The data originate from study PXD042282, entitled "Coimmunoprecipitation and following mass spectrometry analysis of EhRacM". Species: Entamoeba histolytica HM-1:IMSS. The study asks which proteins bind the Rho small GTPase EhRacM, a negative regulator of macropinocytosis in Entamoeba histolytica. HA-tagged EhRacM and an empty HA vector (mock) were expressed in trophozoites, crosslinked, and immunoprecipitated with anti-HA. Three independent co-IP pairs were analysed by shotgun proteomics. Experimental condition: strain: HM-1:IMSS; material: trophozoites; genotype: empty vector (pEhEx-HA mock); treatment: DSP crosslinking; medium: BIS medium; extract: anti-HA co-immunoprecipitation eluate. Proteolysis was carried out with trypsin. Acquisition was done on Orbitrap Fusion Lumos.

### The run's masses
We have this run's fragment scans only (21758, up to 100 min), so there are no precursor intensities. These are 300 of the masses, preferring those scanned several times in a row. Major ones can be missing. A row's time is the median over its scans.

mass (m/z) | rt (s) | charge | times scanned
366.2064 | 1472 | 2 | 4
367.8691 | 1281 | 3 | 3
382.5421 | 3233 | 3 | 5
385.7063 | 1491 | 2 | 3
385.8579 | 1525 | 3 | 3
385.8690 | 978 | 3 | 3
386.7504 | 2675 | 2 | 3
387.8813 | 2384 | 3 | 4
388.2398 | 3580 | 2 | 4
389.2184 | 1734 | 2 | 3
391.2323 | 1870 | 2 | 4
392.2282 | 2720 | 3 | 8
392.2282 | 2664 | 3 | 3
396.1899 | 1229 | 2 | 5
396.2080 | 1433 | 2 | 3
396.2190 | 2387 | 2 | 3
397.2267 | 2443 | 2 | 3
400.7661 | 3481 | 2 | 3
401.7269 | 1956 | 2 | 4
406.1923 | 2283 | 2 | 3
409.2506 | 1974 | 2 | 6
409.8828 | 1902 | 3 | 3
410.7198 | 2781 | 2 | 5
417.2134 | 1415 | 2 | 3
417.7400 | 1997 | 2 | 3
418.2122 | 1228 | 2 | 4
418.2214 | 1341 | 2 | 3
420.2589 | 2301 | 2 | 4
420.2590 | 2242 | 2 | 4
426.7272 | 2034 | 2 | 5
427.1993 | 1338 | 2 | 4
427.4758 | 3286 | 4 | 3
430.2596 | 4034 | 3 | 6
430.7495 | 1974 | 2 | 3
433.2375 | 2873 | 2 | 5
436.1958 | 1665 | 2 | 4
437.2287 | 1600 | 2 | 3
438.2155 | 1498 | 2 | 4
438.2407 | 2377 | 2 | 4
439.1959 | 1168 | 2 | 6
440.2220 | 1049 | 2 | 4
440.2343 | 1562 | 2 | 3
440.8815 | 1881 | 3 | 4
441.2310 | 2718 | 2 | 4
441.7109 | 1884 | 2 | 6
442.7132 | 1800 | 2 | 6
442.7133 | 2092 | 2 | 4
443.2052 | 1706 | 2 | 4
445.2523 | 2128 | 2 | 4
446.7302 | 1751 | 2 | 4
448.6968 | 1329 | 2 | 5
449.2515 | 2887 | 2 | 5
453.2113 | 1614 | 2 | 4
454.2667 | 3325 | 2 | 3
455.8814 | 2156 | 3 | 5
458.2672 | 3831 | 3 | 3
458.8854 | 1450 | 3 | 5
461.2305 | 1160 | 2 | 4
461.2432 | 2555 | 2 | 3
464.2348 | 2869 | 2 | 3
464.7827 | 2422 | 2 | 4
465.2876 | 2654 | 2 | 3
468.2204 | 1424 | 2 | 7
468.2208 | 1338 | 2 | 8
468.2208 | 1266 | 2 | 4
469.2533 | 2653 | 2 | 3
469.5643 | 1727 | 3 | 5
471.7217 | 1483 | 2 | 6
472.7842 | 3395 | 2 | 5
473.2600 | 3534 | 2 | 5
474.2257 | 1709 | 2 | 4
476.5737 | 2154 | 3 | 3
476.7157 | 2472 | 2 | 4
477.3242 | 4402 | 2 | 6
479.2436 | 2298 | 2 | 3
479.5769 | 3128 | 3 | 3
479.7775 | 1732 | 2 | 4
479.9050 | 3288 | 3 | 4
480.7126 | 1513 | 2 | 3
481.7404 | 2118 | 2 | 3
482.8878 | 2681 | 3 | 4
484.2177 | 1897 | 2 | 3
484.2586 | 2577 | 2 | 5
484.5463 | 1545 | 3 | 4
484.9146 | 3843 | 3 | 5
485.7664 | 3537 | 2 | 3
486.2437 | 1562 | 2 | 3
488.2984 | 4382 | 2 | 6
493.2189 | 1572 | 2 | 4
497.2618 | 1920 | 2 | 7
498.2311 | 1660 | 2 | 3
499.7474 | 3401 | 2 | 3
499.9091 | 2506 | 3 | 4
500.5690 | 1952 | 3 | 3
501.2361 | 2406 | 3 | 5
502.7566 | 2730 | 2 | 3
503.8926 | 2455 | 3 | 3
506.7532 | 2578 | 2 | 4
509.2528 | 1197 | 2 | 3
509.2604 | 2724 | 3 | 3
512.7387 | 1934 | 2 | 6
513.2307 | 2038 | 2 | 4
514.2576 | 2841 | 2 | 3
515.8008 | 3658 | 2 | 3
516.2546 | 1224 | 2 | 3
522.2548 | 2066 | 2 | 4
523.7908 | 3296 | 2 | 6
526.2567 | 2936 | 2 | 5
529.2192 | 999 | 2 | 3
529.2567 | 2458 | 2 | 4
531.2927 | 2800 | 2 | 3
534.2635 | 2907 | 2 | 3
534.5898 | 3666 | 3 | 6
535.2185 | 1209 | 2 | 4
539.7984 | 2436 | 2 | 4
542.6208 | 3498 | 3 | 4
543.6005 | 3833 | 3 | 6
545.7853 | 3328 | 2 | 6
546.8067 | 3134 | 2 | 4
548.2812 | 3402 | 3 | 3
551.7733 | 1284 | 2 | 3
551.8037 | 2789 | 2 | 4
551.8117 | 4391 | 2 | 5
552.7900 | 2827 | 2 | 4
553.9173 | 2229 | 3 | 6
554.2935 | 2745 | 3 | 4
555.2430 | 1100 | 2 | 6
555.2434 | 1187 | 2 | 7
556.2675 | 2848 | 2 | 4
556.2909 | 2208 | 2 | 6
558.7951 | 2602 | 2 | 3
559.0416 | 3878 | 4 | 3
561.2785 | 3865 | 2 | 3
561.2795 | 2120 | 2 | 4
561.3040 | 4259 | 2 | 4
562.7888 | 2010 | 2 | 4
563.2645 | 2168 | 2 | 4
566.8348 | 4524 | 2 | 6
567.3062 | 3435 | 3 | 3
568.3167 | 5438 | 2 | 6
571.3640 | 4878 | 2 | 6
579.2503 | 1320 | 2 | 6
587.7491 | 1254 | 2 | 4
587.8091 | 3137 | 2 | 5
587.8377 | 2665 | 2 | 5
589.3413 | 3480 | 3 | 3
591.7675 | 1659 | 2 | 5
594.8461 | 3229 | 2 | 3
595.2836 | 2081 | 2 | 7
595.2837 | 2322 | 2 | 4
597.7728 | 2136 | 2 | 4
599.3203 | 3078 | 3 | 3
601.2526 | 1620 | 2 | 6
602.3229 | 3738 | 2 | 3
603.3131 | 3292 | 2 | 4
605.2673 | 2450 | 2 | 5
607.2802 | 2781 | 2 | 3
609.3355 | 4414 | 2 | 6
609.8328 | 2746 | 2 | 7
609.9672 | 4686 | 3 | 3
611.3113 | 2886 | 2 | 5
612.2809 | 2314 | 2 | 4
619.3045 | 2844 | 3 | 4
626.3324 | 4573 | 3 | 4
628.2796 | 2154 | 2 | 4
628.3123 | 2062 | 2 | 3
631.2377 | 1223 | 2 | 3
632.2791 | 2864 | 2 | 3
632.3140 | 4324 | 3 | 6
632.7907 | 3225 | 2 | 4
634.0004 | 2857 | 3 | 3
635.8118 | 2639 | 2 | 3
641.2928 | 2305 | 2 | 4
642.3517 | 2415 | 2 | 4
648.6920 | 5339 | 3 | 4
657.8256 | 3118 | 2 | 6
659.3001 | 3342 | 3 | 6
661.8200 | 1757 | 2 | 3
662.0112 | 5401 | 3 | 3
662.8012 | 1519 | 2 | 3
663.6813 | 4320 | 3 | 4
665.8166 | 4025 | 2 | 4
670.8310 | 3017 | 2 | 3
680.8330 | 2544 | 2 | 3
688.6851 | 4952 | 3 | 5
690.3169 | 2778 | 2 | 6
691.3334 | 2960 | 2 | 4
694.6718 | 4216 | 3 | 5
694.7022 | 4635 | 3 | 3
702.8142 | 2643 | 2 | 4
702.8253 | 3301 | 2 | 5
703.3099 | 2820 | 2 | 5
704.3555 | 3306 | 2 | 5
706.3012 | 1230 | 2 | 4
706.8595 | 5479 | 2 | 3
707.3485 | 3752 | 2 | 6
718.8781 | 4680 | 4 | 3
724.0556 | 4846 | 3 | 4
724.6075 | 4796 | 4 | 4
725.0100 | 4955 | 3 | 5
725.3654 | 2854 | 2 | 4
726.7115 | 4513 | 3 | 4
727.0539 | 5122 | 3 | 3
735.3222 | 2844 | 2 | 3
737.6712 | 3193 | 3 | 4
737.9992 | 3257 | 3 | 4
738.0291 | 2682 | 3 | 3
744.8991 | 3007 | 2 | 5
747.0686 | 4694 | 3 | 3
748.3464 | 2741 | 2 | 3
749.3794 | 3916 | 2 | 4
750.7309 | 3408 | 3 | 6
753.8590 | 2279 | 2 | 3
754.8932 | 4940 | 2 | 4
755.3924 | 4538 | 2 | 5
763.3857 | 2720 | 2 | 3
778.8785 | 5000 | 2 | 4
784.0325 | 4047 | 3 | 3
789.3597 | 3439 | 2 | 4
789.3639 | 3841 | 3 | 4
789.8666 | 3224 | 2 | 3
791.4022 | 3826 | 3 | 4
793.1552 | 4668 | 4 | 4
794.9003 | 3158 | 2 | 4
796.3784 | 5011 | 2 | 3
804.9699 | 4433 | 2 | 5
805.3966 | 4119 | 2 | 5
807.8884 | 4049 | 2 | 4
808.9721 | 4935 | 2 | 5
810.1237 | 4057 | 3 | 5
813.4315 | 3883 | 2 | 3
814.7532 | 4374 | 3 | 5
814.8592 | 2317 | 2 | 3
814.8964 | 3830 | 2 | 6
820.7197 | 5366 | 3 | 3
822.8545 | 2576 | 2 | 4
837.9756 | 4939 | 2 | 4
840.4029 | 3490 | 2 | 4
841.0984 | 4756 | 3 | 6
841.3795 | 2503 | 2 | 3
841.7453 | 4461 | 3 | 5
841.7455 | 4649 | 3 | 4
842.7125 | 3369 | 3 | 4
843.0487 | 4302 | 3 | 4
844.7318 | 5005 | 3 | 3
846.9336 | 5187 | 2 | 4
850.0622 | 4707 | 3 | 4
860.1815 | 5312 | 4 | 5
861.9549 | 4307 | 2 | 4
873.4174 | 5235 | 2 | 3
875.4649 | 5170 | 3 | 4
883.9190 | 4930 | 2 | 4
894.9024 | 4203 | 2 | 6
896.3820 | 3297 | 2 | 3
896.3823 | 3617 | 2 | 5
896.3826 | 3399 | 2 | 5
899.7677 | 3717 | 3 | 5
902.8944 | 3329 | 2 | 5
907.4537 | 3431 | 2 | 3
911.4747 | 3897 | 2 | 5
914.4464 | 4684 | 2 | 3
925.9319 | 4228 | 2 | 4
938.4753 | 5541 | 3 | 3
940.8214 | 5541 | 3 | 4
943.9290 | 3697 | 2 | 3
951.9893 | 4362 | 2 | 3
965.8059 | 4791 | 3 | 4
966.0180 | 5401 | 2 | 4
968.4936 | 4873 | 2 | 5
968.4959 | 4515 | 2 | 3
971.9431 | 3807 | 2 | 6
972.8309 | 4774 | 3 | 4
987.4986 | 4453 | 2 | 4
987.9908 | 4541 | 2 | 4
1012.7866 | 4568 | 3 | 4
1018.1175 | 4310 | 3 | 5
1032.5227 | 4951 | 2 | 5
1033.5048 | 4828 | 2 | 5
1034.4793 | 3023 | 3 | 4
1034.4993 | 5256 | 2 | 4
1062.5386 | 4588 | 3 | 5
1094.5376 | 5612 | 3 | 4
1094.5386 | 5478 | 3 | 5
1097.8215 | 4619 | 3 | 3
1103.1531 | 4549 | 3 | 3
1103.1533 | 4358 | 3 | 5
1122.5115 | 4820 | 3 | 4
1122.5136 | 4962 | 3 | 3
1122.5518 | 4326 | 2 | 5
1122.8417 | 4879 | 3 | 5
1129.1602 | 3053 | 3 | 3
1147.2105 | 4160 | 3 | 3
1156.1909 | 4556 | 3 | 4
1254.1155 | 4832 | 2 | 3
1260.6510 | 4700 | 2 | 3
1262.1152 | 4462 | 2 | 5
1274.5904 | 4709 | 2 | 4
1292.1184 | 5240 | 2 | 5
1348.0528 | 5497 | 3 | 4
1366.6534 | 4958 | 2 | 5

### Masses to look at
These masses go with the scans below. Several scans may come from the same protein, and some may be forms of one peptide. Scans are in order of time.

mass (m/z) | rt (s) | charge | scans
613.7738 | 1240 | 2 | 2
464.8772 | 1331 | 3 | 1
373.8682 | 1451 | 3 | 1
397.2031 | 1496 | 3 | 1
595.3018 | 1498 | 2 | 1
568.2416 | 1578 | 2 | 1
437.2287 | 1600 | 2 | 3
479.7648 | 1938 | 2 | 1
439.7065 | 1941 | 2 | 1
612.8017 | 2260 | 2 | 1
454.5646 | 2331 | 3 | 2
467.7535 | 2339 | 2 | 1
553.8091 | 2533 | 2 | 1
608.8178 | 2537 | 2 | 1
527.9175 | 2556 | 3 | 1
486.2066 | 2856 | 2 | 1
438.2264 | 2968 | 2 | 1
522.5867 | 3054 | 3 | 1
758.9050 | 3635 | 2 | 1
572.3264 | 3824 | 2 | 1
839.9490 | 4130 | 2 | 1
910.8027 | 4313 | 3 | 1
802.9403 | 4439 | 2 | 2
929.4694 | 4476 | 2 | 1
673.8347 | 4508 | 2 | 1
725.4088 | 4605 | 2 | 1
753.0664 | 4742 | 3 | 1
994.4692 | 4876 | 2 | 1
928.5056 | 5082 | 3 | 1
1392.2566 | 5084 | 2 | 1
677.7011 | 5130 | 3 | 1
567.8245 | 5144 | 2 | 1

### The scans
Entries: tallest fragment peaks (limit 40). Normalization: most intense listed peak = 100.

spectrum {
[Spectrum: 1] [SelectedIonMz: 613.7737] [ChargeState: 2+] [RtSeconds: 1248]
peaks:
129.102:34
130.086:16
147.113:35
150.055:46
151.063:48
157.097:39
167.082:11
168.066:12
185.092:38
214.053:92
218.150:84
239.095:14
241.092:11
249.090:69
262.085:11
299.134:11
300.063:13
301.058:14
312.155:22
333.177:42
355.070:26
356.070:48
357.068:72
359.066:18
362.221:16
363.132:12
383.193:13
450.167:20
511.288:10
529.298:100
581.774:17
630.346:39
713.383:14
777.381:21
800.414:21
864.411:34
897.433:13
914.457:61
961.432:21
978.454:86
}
Shortlist:
#1 TM[+15.9949]NSM[+15.9949]TPVDAK (almost certain, 99%)
Identified fragments:
147.113: y1 +K
218.150: y2 +A
333.177: y3 +D
529.298: y5 +PV
630.346: y6 +T
777.381: y7 +M[+15.9949]
864.411: y8 +S
978.454: y9 +N
249.090: b2 +TM[+15.9949]
363.132: b3 +N
450.167: b4 +S
129.102: y1-H2O
130.086: y1-NH3
511.288: y5-H2O
713.383: y7-CH4SO
800.414: y8-CH4SO
914.457: y9-CH4SO
961.432: y9-NH3
185.092: b2-CH4SO
299.134: b3-CH4SO
581.774: parent-CH4SO²⁺
262.085: int. M[+15.9949]N
312.155: int. PVD
383.193: int. PVDA

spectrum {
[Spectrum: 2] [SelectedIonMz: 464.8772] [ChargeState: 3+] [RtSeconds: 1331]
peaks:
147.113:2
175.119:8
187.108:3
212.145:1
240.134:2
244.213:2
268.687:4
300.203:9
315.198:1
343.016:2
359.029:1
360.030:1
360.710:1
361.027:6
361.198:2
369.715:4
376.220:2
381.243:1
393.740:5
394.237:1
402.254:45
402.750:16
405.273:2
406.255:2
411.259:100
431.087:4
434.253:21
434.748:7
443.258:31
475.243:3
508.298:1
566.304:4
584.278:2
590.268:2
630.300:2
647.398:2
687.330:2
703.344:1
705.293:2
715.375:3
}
Shortlist:
#1 EKTQSNDDNWR (highly likely, 90%)
Identified fragments:
175.119: y1 +R
361.198: y2 +W
475.243: y3 +N
590.268: y4 +D
705.293: y5 +D
240.134: b2-H2O

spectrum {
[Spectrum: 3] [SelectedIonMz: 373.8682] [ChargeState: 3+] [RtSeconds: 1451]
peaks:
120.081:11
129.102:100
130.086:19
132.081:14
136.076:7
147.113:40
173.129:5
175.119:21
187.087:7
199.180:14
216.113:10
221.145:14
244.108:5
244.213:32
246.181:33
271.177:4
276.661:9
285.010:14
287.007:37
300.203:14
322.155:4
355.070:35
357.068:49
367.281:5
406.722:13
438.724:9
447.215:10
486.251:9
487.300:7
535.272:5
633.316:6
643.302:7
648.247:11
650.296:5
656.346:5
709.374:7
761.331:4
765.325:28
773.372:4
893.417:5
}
Shortlist:
#1 LLKDDSSDVK (almost certain, 99%)
Identified fragments:
147.113: y1 +K
246.181: y2 +V
535.272: y5 +SSD
650.296: y6 +D
765.325: y7 +D
893.417: y8 +K
447.215: y8²⁺
129.102: y1-H2O
130.086: y1-NH3
216.113: y4-NH3²⁺
199.180: a2

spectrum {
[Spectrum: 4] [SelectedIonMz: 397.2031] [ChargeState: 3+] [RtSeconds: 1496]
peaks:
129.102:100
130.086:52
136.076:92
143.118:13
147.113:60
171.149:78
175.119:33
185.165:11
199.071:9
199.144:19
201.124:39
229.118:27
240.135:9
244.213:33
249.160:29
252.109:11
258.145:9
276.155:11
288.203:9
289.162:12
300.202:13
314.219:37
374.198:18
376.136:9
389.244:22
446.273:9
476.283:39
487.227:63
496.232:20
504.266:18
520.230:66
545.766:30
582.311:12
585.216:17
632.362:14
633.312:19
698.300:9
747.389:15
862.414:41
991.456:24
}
Shortlist:
#1 VVEDDKDLEK (almost certain, 99%)
Identified fragments:
147.113: y1 +K
276.155: y2 +E
389.244: y3 +L
504.266: y4 +D
632.362: y5 +K
747.389: y6 +D
374.198: y6²⁺
862.414: y7 +D
991.456: y8 +E
496.232: y8²⁺
545.766: y9²⁺ +V
199.144: b2 +VV
129.102: y1-H2O
130.086: y1-NH3
258.145: y2-H2O
487.227: y8-H2O²⁺
171.149: a2
201.124: int. VE-CO
229.118: int. VE

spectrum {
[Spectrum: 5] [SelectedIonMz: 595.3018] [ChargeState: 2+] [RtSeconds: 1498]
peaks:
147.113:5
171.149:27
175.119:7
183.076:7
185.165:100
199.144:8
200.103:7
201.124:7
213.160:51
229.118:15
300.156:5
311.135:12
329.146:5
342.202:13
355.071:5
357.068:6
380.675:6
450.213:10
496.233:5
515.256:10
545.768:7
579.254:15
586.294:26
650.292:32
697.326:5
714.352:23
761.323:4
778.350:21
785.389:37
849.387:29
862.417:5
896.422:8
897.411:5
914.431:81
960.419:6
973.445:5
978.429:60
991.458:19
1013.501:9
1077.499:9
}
Same neutral mass as scan 4, at another charge and at about the same time. Recurring here: that scan's b2, y1, y7, y8, y8²⁺ and y9²⁺.
Shortlist:
#1 VVEDDKDLEK (almost certain, 99%)
Identified fragments:
147.113: y1 +K
862.417: y7
991.458: y8 +E
496.233: y8²⁺
545.768: y9²⁺ +V
199.144: b2 +VV
973.445: y8-H2O
171.149: a2
586.294: parent-H2O²⁺
Probable second peptide in the scan: IVEAQAEQM[+15.9949]R (2+), giving y1 175.119, b2 213.160, b3 342.202, y3 450.213, y4 579.254, y5 650.292, y6 778.350, y7 849.387, y8 978.429, y9 1077.499

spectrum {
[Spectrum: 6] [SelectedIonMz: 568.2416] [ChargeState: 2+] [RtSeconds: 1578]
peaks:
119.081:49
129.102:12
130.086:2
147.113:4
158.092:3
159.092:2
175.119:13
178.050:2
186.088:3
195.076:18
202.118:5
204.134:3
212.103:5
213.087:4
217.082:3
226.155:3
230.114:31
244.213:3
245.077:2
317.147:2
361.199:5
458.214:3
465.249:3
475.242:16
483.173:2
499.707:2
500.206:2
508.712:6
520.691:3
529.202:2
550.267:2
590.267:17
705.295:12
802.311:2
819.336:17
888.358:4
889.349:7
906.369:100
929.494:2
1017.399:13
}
Against scan 2, this peptide measures about 257.14 Da lighter. Recurring here: scan 2's y1, y2, y3, y4 and y5.
Shortlist:
#1 TQSNDDNWR (almost certain, 99%)
Identified fragments:
175.119: y1 +R
361.199: y2 +W
475.242: y3 +N
590.267: y4 +D
705.295: y5 +D
819.336: y6 +N
906.369: y7 +S
230.114: b2 +TQ
317.147: b3 +S
158.092: y1-NH3
458.214: y3-NH3
802.311: y6-NH3
888.358: y7-H2O
889.349: y7-NH3
1017.399: y8-NH3
508.712: y8-H2O²⁺
212.103: b2-H2O
213.087: b2-NH3
202.118: a2
159.092: immonium W

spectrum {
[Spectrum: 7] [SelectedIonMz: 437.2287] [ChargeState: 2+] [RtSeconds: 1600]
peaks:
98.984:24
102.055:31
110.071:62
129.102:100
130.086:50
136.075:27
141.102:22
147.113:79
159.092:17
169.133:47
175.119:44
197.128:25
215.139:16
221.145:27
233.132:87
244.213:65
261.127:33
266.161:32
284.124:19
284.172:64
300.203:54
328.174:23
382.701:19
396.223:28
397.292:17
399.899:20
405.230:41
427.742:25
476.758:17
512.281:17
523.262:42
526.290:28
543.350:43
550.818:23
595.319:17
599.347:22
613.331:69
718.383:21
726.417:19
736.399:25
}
Shortlist:
#1 M[+15.9949]LTLDHK (almost certain, 99%)
Identified fragments:
147.113: y1 +K
284.172: y2 +H
512.281: y4 +LD
613.331: y5 +T
726.417: y6 +L
261.127: b2 +M[+15.9949]L
129.102: y1-H2O
130.086: y1-NH3
266.161: y2-H2O
595.319: y5-H2O
197.128: b2-CH4SO
526.290: b5-CH4SO
233.132: a2
405.230: parent-CH4SO²⁺
110.071: immonium H

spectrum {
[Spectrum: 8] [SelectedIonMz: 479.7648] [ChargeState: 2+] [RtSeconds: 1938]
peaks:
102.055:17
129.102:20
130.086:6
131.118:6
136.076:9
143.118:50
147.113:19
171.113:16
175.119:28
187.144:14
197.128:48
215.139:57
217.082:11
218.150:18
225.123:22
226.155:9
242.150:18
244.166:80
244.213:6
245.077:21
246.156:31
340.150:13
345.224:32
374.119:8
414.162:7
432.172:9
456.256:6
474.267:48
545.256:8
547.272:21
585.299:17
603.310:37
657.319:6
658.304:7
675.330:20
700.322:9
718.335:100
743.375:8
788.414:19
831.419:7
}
Shortlist:
#1 GIIQSTDPK (almost certain, 99%)
Identified fragments:
147.113: y1 +K
244.166: y2 +P
547.272: y5 +STD
675.330: y6 +Q
788.414: y7 +I
171.113: b2 +GI
129.102: y1-H2O
130.086: y1-NH3
226.155: y2-H2O
657.319: y6-H2O
658.304: y6-NH3
143.118: a2
432.172: int. QSTD
Probable second peptide in the scan: ELDEEVAR (2+), giving y1 175.119, y2 246.156, y3 345.224, y4 474.267, y5 603.310, y6 718.335, y7 831.419

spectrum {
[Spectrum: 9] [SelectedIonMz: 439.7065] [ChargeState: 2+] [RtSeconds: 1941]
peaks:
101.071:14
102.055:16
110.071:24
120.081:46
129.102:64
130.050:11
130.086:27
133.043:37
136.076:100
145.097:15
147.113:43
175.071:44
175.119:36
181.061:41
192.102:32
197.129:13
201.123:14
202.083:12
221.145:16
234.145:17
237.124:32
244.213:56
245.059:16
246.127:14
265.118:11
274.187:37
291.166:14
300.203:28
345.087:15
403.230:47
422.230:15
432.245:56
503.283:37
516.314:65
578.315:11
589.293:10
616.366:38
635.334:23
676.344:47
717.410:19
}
Shortlist:
#1 DSC[+57.0215]LEVR (almost certain, 99%)
Identified fragments:
175.119: y1 +R
274.187: y2 +V
403.230: y3 +E
516.314: y4 +L
676.344: y5 +C[+57.0215]
345.087: b3-H2O
175.071: a2
102.055: immonium E
133.043: immonium C(cam)

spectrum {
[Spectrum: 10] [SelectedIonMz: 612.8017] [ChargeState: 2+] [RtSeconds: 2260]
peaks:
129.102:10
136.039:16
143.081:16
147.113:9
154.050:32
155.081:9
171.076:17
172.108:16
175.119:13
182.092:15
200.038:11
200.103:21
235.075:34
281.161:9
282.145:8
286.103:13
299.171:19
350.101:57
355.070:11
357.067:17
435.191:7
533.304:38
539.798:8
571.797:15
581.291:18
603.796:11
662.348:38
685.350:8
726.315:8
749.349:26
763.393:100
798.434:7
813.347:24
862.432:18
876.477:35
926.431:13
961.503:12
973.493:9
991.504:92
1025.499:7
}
Shortlist:
#1 QAVLSM[+15.9949]ADM[+15.9949]VK (almost certain, 99%)
Identified fragments:
147.113: y1 +K
726.315: y6
813.347: y7 +S
926.431: y8 +L
1025.499: y9 +V
200.103: b2 +QA
299.171: b3 +V
129.102: y1-H2O
749.349: y7-CH4SO
862.432: y8-CH4SO
961.503: y9-CH4SO
182.092: b2-H2O
281.161: b3-H2O
282.145: b3-NH3
172.108: a2
603.796: parent-H2O²⁺
Probable second peptide in the scan: SM[+15.9949]DLTEGSTLR (2+), giving y1 175.119, b2 235.075, b3 350.101, y5 533.304, y6 662.348, y7 763.393, y8 876.477, y9 991.504

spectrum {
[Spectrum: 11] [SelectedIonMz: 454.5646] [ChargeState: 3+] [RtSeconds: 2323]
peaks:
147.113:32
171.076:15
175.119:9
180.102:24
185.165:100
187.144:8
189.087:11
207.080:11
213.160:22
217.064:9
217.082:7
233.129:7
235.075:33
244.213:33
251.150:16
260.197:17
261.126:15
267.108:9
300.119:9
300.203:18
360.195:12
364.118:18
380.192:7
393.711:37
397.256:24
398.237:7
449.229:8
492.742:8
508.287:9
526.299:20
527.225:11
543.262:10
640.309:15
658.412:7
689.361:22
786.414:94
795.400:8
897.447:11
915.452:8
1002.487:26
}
Shortlist:
#1 VIM[+15.9949]SEPYEHLK (almost certain, 99%)
Identified fragments:
147.113: y1 +K
260.197: y2 +L
397.256: y3 +H
526.299: y4 +E
689.361: y5 +Y
786.414: y6 +P
393.711: y6²⁺
915.452: y7 +E
1002.487: y8 +S
213.160: b2 +VI
360.195: b3 +M[+15.9949]
508.287: y4-H2O
897.447: y7-H2O
449.229: y7-H2O²⁺
492.742: y8-H2O²⁺
185.165: a2
189.087: int. SE-CO
207.080: int. M[+15.9949]S-CO
217.064: int. M[+15.9949]S-H2O
217.082: int. SE
235.075: int. M[+15.9949]S
251.150: int. HL
261.126: int. IM[+15.9949]
267.108: int. EH
364.118: int. M[+15.9949]SE
380.192: int. EHL
527.225: int. PYEH
640.309: int. PYEHL

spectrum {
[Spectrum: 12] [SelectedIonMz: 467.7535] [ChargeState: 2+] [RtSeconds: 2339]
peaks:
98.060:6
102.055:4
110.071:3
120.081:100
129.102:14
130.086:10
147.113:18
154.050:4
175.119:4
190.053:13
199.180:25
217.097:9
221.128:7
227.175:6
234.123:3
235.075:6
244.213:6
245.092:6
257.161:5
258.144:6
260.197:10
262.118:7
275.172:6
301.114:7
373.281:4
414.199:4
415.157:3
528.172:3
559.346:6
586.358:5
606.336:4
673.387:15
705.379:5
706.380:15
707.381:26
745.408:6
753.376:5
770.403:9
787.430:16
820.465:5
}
Shortlist:
#1 FNNGEIIK (almost certain, 99%)
Identified fragments:
147.113: y1 +K
260.197: y2 +I
373.281: y3 +I
559.346: y5 +GE
673.387: y6 +N
787.430: y7 +N
262.118: b2 +FN
129.102: y1-H2O
130.086: y1-NH3
770.403: y7-NH3
245.092: b2-NH3
234.123: a2
199.180: int. II-CO
227.175: int. II
301.114: int. NGE
414.199: int. NGEI
415.157: int. NNGE
102.055: immonium E
120.081: immonium F

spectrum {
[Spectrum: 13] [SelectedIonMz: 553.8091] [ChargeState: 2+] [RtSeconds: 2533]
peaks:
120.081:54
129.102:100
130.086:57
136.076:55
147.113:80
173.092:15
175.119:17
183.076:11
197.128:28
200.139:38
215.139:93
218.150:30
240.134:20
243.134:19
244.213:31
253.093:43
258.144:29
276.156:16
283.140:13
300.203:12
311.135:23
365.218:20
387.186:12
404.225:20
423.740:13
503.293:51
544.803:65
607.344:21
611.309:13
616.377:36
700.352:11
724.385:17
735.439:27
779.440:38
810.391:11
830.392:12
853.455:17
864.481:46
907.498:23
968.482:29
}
Shortlist:
#1 EIEKEIFAK (almost certain, 99%)
Identified fragments:
147.113: y1 +K
218.150: y2 +A
365.218: y3 +F
607.344: y5 +EI
735.439: y6 +K
864.481: y7 +E
243.134: b2 +EI
129.102: y1-H2O
130.086: y1-NH3
200.139: y2-H2O
423.740: y7-H2O²⁺
611.309: b5-H2O
724.385: b6-H2O
215.139: a2
544.803: parent-H2O²⁺
240.134: int. EK-H2O
258.144: int. EK
387.186: int. EKE
120.081: immonium F
Probable second peptide in the scan: EAGAYIVATGR (2+), giving y1 175.119, y4 404.225, y5 503.293, y6 616.377, y7 779.440, y9 907.498

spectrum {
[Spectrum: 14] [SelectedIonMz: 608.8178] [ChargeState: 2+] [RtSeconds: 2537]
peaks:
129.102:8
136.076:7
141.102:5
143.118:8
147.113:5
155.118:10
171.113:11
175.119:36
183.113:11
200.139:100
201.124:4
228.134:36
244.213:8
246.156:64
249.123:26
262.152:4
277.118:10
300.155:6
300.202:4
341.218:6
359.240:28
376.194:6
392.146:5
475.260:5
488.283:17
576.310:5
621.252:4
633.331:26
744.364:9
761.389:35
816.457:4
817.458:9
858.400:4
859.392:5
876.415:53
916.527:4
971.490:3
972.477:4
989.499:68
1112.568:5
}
Shortlist:
#1 NILDQGTVNSR (almost certain, 99%)
Identified fragments:
175.119: y1 +R
262.152: y2 +S
376.194: y3 +N
475.260: y4 +V
576.310: y5 +T
633.331: y6 +G
761.389: y7 +Q
876.415: y8 +D
989.499: y9 +L
228.134: b2 +NI
341.218: b3 +L
744.364: y7-NH3
858.400: y8-H2O
859.392: y8-NH3
971.490: y9-H2O
972.477: y9-NH3
200.139: a2
183.113: int. TV-H2O
201.124: int. TV

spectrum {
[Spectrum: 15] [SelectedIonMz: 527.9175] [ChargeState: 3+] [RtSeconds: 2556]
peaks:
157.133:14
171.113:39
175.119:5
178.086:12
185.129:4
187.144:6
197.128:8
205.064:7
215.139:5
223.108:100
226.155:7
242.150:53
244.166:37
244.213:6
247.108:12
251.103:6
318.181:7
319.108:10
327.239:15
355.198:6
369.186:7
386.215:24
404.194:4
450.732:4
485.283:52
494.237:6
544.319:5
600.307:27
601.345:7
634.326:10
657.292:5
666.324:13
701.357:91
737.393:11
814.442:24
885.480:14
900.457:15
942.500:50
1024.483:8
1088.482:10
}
Shortlist:
#1 SYGM[+15.9949]NIYHGGIEPK (highly likely, 90%)
Identified fragments:
244.166: y2 +PK
737.393: y7
900.457: y8 +Y
450.732: y8²⁺
666.324: y12²⁺
251.103: b2 +SY
226.155: y2-H2O
355.198: y3-H2O
634.326: y12-CH4SO²⁺
223.108: a2
319.108: int. GM[+15.9949]N
Probable second peptide in the scan: IGAITDVPNR (2+), giving b2 171.113, y1 175.119, b3 242.150, y3 386.215, y4 485.283, y5 600.307, y6 701.357, y7 814.442, y8 885.480, y9 942.500

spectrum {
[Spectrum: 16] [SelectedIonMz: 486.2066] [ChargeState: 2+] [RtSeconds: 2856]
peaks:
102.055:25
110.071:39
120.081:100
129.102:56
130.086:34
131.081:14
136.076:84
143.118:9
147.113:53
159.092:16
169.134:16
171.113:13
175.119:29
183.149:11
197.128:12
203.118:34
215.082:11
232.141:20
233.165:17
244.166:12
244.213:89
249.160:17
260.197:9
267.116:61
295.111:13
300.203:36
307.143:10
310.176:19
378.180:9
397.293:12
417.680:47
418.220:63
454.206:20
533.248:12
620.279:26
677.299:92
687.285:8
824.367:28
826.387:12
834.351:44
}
Shortlist:
#1 M[+15.9949]FGSDWGR (almost certain, 99%)
Identified fragments:
175.119: y1 +R
232.141: y2 +G
418.220: y3 +W
533.248: y4 +D
620.279: y5 +S
677.299: y6 +G
824.367: y7 +F
295.111: b2 +M[+15.9949]F
267.116: a2
454.206: parent-CH4SO²⁺
120.081: immonium F
159.092: immonium W

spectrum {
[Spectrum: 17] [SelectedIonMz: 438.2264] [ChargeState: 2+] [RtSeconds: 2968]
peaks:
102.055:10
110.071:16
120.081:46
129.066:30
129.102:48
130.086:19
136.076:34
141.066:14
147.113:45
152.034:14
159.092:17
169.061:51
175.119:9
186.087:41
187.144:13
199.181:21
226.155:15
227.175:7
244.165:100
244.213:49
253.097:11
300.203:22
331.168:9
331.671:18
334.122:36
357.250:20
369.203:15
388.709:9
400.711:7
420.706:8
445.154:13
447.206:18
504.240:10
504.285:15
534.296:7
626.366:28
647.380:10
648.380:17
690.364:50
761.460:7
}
Shortlist:
#1 GQWM[+15.9949]IPK (almost certain, 99%)
Identified fragments:
147.113: y1 +K
244.165: y2 +P
357.250: y3 +I
504.285: y4 +M[+15.9949]
690.364: y5 +W
186.087: b2 +GQ
129.102: y1-H2O
130.086: y1-NH3
226.155: y2-H2O
626.366: y5-CH4SO
169.061: b2-NH3
447.206: int. WM[+15.9949]I
159.092: immonium W

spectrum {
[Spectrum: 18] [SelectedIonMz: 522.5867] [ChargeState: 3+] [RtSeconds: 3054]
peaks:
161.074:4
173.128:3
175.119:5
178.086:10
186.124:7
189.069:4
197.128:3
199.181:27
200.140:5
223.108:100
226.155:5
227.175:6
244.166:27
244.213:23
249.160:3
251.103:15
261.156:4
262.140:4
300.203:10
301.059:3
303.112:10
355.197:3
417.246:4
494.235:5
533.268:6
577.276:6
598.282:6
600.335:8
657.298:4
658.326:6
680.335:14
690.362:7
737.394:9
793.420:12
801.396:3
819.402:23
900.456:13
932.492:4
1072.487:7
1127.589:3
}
Against scan 15, this peptide measures about 15.99 Da lighter. Recurring here: that scan's b2, y2, y7 and y8. Shifted by that mass, divided by the ion's charge: scan 15's y12²⁺ to 658.326.
Shortlist:
#1 SYGMNIYHGGIEPK (highly likely, 90%)
Identified fragments:
244.166: y2 +PK
600.335: y6
737.394: y7 +H
900.456: y8 +Y
1127.589: y10 +NI
658.326: y12²⁺ +GM
251.103: b2 +SY
226.155: y2-H2O
355.197: y3-H2O
223.108: a2
161.074: int. GM-CO
189.069: int. GM
303.112: int. GMN

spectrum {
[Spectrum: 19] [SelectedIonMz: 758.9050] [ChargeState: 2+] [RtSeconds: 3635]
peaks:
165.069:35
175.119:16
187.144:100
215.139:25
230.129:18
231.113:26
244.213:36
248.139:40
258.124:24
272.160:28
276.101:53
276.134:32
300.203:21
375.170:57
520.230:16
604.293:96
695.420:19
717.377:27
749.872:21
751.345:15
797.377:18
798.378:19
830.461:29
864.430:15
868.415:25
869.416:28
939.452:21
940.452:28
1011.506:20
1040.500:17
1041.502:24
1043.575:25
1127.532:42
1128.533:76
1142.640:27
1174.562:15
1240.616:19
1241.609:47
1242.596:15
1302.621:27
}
Shortlist:
#1 M[+15.9949]QVVNVLLPDGSTK (highly likely, 90%)
Identified fragments:
604.293: y6
717.377: y7 +L
830.461: y8 +L
1043.575: y10 +NV
1142.640: y11 +V
276.101: b2 +M[+15.9949]Q
375.170: b3 +V

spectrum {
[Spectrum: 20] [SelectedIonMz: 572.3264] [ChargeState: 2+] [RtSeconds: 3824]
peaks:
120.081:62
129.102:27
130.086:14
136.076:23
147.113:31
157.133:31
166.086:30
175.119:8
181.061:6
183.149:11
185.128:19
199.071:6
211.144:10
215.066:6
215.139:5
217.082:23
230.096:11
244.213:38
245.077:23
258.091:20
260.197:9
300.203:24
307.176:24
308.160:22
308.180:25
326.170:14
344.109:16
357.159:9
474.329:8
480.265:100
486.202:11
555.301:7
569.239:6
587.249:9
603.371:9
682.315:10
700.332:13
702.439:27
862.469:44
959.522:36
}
Shortlist:
#1 IAPC[+57.0215]VETLLK (almost certain, 99%)
Identified fragments:
147.113: y1 +K
260.197: y2 +L
474.329: y4 +TL
603.371: y5 +E
702.439: y6 +V
862.469: y7 +C[+57.0215]
959.522: y8 +P
480.265: y8²⁺
185.128: b2 +IA
129.102: y1-H2O
130.086: y1-NH3
157.133: a2
357.159: int. PC[+57.0215]V
486.202: int. PC[+57.0215]VE
587.249: int. PC[+57.0215]VET
700.332: int. PC[+57.0215]VETL

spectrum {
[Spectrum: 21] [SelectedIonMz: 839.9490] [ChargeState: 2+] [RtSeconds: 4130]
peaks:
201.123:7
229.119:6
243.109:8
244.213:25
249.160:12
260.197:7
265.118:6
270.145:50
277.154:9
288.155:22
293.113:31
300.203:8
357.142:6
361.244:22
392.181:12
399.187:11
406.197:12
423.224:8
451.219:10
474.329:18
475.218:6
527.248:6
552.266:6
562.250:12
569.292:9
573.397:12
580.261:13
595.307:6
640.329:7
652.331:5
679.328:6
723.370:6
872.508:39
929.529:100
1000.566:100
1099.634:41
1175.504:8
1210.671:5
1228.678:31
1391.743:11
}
Shortlist:
#1 SSLYEVAGPSDVITLK (almost certain, 99%)
Identified fragments:
260.197: y2 +LK
361.244: y3 +T
474.329: y4 +I
573.397: y5 +V
872.508: y8 +PSD
929.529: y9 +G
1000.566: y10 +A
1099.634: y11 +V
1228.678: y12 +E
1391.743: y13 +Y
288.155: b3 +SSL
451.219: b4 +Y
580.261: b5 +E
679.328: b6 +V
1210.671: y12-H2O
270.145: b3-H2O
562.250: b5-H2O
423.224: a4
552.266: a5
201.123: int. SL
229.119: int. EV
249.160: int. LY-CO
265.118: int. YE-CO
277.154: int. LY
293.113: int. YE
357.142: int. GPSD
392.181: int. YEV
399.187: int. PSDV
406.197: int. LYE

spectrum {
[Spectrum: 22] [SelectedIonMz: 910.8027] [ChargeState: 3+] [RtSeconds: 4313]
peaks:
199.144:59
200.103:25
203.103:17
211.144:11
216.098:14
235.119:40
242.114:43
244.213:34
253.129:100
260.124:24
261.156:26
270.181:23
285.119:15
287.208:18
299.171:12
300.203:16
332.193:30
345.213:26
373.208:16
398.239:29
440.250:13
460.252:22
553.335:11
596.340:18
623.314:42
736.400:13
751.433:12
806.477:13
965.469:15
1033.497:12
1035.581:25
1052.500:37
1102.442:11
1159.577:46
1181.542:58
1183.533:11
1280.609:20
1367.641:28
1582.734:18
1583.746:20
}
Shortlist:
#1 VVAQPTPLTQISQSVESNDIYQANK (almost certain, 99%)
Identified fragments:
261.156: y2 +NK
332.193: y3 +A
460.252: y4 +Q
623.314: y5 +Y
736.400: y6 +I
965.469: y8 +ND
1052.500: y9 +S
1181.542: y10 +E
1280.609: y11 +V
1367.641: y12 +S
1582.734: y14 +SQ
199.144: b2 +VV
270.181: b3 +A
398.239: b4 +Q
596.340: b6 +PT
806.477: b8 +PL
1035.581: b10 +TQ
200.103: int. AQ
211.144: int. PL
216.098: int. SQ
299.171: int. VAQ
440.250: int. PLTQ
553.335: int. PLTQI
1583.746: y14+i

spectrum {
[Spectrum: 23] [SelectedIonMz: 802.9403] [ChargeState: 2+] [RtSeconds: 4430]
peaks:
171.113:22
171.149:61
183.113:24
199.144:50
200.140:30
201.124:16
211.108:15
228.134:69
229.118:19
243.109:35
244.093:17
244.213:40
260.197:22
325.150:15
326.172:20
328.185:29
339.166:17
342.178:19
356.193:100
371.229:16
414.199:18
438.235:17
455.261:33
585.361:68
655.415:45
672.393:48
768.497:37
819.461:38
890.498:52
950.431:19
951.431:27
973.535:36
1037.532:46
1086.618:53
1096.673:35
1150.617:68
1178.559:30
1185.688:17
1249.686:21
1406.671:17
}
Shortlist:
#1 LNQVLM[+15.9949]AFSPVELK (almost certain, 99%)
Identified fragments:
260.197: y2 +LK
585.361: y5 +PVE
672.393: y6 +S
819.461: y7 +F
890.498: y8 +A
1037.532: y9 +M[+15.9949]
1150.617: y10 +L
1249.686: y11 +V
228.134: b2 +LN
356.193: b3 +Q
455.261: b4 +V
371.229: y3-H2O
973.535: y9-CH4SO
1086.618: y10-CH4SO
1185.688: y11-CH4SO
211.108: b2-NH3
339.166: b3-NH3
438.235: b4-NH3
200.140: a2
201.124: int. VE-CO
229.118: int. VE
243.109: int. NQ
326.172: int. PVE
342.178: int. NQV

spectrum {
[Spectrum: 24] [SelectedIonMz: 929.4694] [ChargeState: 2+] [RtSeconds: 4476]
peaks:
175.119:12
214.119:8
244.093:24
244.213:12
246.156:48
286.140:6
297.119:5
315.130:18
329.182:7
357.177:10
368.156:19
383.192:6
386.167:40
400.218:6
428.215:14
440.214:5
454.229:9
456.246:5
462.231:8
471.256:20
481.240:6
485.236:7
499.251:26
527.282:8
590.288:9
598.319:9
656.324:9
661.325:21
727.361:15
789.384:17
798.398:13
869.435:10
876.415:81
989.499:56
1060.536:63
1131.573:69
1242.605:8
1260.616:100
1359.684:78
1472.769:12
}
Shortlist:
#1 AAAGDIVEAAISQAQTDAR (almost certain, 99%)
Identified fragments:
175.119: y1 +R
246.156: y2 +A
462.231: y4 +TD
590.288: y5 +Q
661.325: y6 +A
789.384: y7 +Q
876.415: y8 +S
989.499: y9 +I
1060.536: y10 +A
1131.573: y11 +A
1260.616: y12 +E
1359.684: y13 +V
1472.769: y14 +I
214.119: b3 +AAA
386.167: b5 +GD
499.251: b6 +I
598.319: b7 +V
727.361: b8 +E
798.398: b9 +A
869.435: b10 +A
1242.605: y12-H2O
368.156: b5-H2O
481.240: b6-H2O
471.256: a6
244.093: int. AGD
286.140: int. GDI
315.130: int. AAGD
329.182: int. ISQ
357.177: int. AGDI
400.218: int. AISQ

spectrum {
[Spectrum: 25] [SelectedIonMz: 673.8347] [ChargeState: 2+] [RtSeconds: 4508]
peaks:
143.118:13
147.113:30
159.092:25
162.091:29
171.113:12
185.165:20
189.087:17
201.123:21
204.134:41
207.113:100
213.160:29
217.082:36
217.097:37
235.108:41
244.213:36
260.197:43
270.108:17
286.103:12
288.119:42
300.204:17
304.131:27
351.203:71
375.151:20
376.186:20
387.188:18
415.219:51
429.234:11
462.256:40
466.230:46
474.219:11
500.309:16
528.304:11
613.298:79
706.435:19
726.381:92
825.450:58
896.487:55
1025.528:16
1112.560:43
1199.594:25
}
Shortlist:
#1 FSSEAVIFDFGK (almost certain, 99%)
Identified fragments:
147.113: y1 +K
204.134: y2 +G
351.203: y3 +F
466.230: y4 +D
613.298: y5 +F
726.381: y6 +I
825.450: y7 +V
896.487: y8 +A
1025.528: y9 +E
1112.560: y10 +S
1199.594: y11 +S
235.108: b2 +FS
217.097: b2-H2O
304.131: b3-H2O
207.113: a2
143.118: int. AV-CO
171.113: int. AV
185.165: int. VI-CO
189.087: int. SE-CO
213.160: int. VI
217.082: int. SE
270.108: int. SEA-H2O
288.119: int. SEA
375.151: int. SSEA
376.186: int. IFD
387.188: int. SEAV

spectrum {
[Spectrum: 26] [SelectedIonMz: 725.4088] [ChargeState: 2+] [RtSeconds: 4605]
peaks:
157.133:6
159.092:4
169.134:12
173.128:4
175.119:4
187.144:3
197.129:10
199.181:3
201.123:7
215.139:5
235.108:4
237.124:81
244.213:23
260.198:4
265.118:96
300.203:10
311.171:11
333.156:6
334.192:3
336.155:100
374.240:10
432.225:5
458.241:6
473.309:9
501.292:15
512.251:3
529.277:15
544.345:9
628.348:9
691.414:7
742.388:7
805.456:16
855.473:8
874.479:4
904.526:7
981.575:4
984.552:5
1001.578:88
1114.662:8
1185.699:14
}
Shortlist:
#1 TYALPVNFAVNLK (almost certain, 99%)
Identified fragments:
260.198: y2 +LK
374.240: y3 +N
473.309: y4 +V
544.345: y5 +A
691.414: y6 +F
805.456: y7 +N
904.526: y8 +V
1001.578: y9 +P
501.292: y9²⁺
1114.662: y10 +L
1185.699: y11 +A
265.118: b2 +TY
336.155: b3 +A
984.552: y9-NH3
237.124: a2
169.134: int. PV-CO
197.129: int. PV
235.108: int. YA
311.171: int. PVN
333.156: int. NFA
432.225: int. VNFA
458.241: int. PVNF
529.277: int. PVNFA
628.348: int. PVNFAV

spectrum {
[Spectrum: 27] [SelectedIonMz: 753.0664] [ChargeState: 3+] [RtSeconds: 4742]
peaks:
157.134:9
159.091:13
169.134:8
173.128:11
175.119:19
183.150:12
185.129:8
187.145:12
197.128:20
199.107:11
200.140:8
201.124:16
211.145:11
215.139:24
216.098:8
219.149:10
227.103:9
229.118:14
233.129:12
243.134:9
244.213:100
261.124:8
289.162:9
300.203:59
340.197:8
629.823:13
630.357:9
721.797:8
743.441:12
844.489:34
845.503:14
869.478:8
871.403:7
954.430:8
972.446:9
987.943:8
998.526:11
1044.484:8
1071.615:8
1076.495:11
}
Shortlist:
#1 VIHYNDETITNITLNDLLR (highly likely, 90%)
Identified fragments:
175.119: y1 +R
630.357: y5
743.441: y6 +L
844.489: y7 +T
1071.615: y9 +NI
972.446: b8
954.430: b8-H2O

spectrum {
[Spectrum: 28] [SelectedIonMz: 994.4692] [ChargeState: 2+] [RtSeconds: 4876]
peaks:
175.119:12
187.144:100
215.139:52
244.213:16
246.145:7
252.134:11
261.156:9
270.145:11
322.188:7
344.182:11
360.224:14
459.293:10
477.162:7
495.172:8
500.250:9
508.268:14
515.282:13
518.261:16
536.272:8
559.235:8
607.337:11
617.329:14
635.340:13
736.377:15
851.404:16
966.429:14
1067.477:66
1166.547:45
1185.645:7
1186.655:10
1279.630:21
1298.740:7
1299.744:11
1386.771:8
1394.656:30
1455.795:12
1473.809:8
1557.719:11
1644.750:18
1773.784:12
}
Shortlist:
#1 TIESYDLVTDDEVWFR (almost certain, 99%)
Identified fragments:
175.119: y1 +R
322.188: y2 +F
508.268: y3 +W
607.337: y4 +V
736.377: y5 +E
851.404: y6 +D
966.429: y7 +D
1067.477: y8 +T
1166.547: y9 +V
1279.630: y10 +L
1394.656: y11 +D
1557.719: y12 +Y
1644.750: y13 +S
1773.784: y14 +E
215.139: b2 +TI
344.182: b3 +E
187.144: a2
495.172: int. ESYD

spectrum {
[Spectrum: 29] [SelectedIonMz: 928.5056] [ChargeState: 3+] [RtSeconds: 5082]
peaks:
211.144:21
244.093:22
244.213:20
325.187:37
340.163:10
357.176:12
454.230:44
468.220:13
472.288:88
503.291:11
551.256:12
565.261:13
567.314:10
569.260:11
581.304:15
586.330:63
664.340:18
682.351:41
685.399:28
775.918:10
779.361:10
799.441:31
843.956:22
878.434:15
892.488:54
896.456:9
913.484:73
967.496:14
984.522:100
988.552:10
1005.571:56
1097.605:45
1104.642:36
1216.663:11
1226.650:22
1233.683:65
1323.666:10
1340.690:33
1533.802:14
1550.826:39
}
Shortlist:
#1 LPNQQTPLLVEPLNELANNVNPSIR (almost certain, 98%)
Identified fragments:
472.288: y4
586.330: y5 +N
685.399: y6 +V
799.441: y7 +N
913.484: y8 +N
984.522: y9 +A
1097.605: y10 +L
1226.650: y11 +E
1340.690: y12 +N
1550.826: y14 +PL
775.918: y14²⁺
211.144: b2 +LP
325.187: b3 +N
581.304: b5 +QQ
682.351: b6 +T
892.488: b8 +PL
1005.571: b9 +L
1104.642: b10 +V
1233.683: b11 +E
896.456: y8-NH3
967.496: y9-NH3
1323.666: y12-NH3
1533.802: y14-NH3
664.340: b6-H2O
988.552: b9-NH3
1216.663: b11-NH3
244.093: int. NE
340.163: int. PNQ
357.176: int. LNE
454.230: int. EPLN
468.220: int. PNQQ
567.314: int. PLNEL

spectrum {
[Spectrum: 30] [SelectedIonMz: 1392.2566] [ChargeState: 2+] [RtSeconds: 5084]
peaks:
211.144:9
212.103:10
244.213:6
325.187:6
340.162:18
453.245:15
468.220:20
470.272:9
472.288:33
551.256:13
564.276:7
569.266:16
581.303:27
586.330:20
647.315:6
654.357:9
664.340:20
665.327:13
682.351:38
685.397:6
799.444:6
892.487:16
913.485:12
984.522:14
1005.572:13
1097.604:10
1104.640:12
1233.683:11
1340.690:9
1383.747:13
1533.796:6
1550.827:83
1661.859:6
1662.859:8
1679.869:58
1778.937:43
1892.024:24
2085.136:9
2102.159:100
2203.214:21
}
The same neutral mass as scan 29, at another charge and at about the same time. Recurring here: scan 29's y5, y6, y7, y8, y9, y10, y12 and y14.
Shortlist:
#1 LPNQQTPLLVEPLNELANNVNPSIR (almost certain, 99%)
Identified fragments:
472.288: y4
586.330: y5 +N
685.397: y6 +V
799.444: y7 +N
913.485: y8 +N
984.522: y9 +A
1097.604: y10 +L
1340.690: y12 +NE
1550.827: y14 +PL
1679.869: y15 +E
1778.937: y16 +V
1892.024: y17 +L
2102.159: y19 +PL
2203.214: y20 +T
211.144: b2 +LP
325.187: b3 +N
453.245: b4 +Q
581.303: b5 +Q
682.351: b6 +T
892.487: b8 +PL
1005.572: b9 +L
1104.640: b10 +V
1233.683: b11 +E
1533.796: y14-NH3
1661.859: y15-H2O
2085.136: y19-NH3
564.276: b5-NH3
664.340: b6-H2O
665.327: b6-NH3
654.357: a6
1383.747: parent-NH3²⁺
212.103: int. PN
340.162: int. PNQ
468.220: int. PNQQ
569.266: int. PNQQT
1662.859: y15-H2O+i

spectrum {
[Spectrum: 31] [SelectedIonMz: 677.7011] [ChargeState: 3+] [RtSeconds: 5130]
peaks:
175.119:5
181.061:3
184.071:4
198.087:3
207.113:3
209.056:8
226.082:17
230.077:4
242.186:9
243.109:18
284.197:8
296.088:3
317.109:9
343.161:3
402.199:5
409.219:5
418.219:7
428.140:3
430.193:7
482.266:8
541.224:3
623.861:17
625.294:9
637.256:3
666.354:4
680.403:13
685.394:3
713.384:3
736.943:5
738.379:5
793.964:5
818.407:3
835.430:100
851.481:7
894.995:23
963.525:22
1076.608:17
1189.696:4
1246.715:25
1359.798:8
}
Shortlist:
#1 NQSDNLLGLLKPLSESFR (almost certain, 99%)
Identified fragments:
175.119: y1 +R
409.219: y3 +SF
625.294: y5 +SE
738.379: y6 +L
835.430: y7 +P
418.219: y7²⁺
963.525: y8 +K
482.266: y8²⁺
1076.608: y9 +L
1189.696: y10 +L
1246.715: y11 +G
623.861: y11²⁺
1359.798: y12 +L
680.403: y12²⁺
736.943: y13²⁺ +L
793.964: y14²⁺ +N
851.481: y15²⁺ +D
894.995: y16²⁺ +S
243.109: b2 +NQ
818.407: y7-NH3
226.082: b2-NH3
428.140: b4-NH3
230.077: int. DN
242.186: int. LK
284.197: int. LLG
317.109: int. SDN
343.161: int. DNL
430.193: int. SDNL

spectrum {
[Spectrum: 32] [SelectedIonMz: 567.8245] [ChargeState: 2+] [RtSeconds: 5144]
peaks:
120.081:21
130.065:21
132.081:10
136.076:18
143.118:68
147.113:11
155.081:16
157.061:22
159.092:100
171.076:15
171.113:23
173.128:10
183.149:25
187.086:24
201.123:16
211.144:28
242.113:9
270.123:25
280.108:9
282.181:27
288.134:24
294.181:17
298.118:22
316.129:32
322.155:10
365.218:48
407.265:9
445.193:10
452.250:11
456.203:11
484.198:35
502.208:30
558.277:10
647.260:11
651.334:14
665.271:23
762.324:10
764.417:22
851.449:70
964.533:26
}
Shortlist:
#1 GIISLEDLFK (almost certain, 99%)
Identified fragments:
147.113: y1 +K
294.181: y2 +F
407.265: y3 +L
651.334: y5 +ED
764.417: y6 +L
851.449: y7 +S
964.533: y8 +I
171.113: b2 +GI
143.118: a2
445.193: int. SLED
120.081: immonium F

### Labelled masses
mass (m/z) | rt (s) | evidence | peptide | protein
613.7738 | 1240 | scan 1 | TM[+15.9949]NSM[+15.9949]TPVDAK | Filopodin, putative (C4M9P2)
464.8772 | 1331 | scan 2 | EKTQSNDDNWR | Filopodin, putative (C4M9P2)
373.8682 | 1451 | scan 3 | LLKDDSSDVK | HEAT repeat domain containing protein (C4LZI8)
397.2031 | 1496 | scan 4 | VVEDDKDLEK | Filopodin, putative (C4M9P2)
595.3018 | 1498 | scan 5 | VVEDDKDLEK | Filopodin, putative (C4M9P2)
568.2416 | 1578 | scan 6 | TQSNDDNWR | Filopodin, putative (C4M9P2)
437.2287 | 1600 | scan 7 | M[+15.9949]LTLDHK | Filopodin, putative (C4M9P2)
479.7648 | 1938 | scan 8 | GIIQSTDPK | Filopodin, putative (C4M9P2)
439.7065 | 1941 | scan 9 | DSC[+57.0215]LEVR | HEAT repeat domain containing protein (C4LZI8)
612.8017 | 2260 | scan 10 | QAVLSM[+15.9949]ADM[+15.9949]VK | HEAT repeat domain containing protein (C4LZI8)
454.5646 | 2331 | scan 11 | VIM[+15.9949]SEPYEHLK | Filopodin, putative (C4M9P2)
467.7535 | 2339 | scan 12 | FNNGEIIK | Filopodin, putative (C4M9P2)
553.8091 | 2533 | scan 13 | EIEKEIFAK | Filopodin, putative (C4M9P2)
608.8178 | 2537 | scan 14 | NILDQGTVNSR | HEAT repeat domain containing protein (C4LZI8)
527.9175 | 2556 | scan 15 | SYGM[+15.9949]NIYHGGIEPK | Filopodin, putative (C4M9P2)
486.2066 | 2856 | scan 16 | M[+15.9949]FGSDWGR | HEAT repeat domain containing protein (C4LZI8)
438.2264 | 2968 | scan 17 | GQWM[+15.9949]IPK | Filopodin, putative (C4M9P2)
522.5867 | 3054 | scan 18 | SYGMNIYHGGIEPK | Filopodin, putative (C4M9P2)
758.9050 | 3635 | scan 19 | M[+15.9949]QVVNVLLPDGSTK | Filopodin, putative (C4M9P2)
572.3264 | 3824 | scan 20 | IAPC[+57.0215]VETLLK | HEAT repeat domain containing protein (C4LZI8)
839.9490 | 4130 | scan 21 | SSLYEVAGPSDVITLK | Filopodin, putative (C4M9P2)
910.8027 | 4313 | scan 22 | VVAQPTPLTQISQSVESNDIYQANK | Filopodin, putative (C4M9P2)
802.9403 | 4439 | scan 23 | LNQVLM[+15.9949]AFSPVELK | Filopodin, putative (C4M9P2)
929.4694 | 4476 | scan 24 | AAAGDIVEAAISQAQTDAR | Filopodin, putative (C4M9P2)
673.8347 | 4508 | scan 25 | FSSEAVIFDFGK | Filopodin, putative (C4M9P2)
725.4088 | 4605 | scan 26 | TYALPVNFAVNLK | Filopodin, putative (C4M9P2)
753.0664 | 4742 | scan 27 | VIHYNDETITNITLNDLLR | Armadillo repeat-containing protein 8 (C4M542)
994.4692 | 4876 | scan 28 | TIESYDLVTDDEVWFR | Filopodin, putative (C4M9P2)
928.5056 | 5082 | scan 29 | LPNQQTPLLVEPLNELANNVNPSIR | HEAT repeat domain containing protein (C4LZI8)
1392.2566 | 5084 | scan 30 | LPNQQTPLLVEPLNELANNVNPSIR | HEAT repeat domain containing protein (C4LZI8)
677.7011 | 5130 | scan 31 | NQSDNLLGLLKPLSESFR | Filopodin, putative (C4M9P2)
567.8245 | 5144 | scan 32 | GIISLEDLFK | Armadillo repeat-containing protein 8 (C4M542)

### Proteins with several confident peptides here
- Scans 1, 2, 4, 5, 6, 7, 8, 11, 12, 13, 15, 17, 18, 19, 21, 22, 23, 24, 25, 26, 28 and 31: 20 peptides of Filopodin, putative (EHI_080740, C4M9P2). These scans cover residues 48-54, 56-71, 74-87, 131-146, 227-235, 238-248, 260-282, 286-317, 321-340, 367-376, 400-448, 453-470 and 591-609 of its 1356 residues.
- Scans 3, 9, 10, 14, 16, 20, 29 and 30: 7 peptides of HEAT repeat domain containing protein (EHI_124530, C4LZI8). These scans cover residues 44-68, 91-100, 170-176, 178-196 and 268-288 of its 308 residues.
- Scans 27 and 32: 2 peptides of Armadillo repeat-containing protein 8 (EHI_078270, C4M542). These scans cover residues 100-118 and 528-537 of its 771 residues.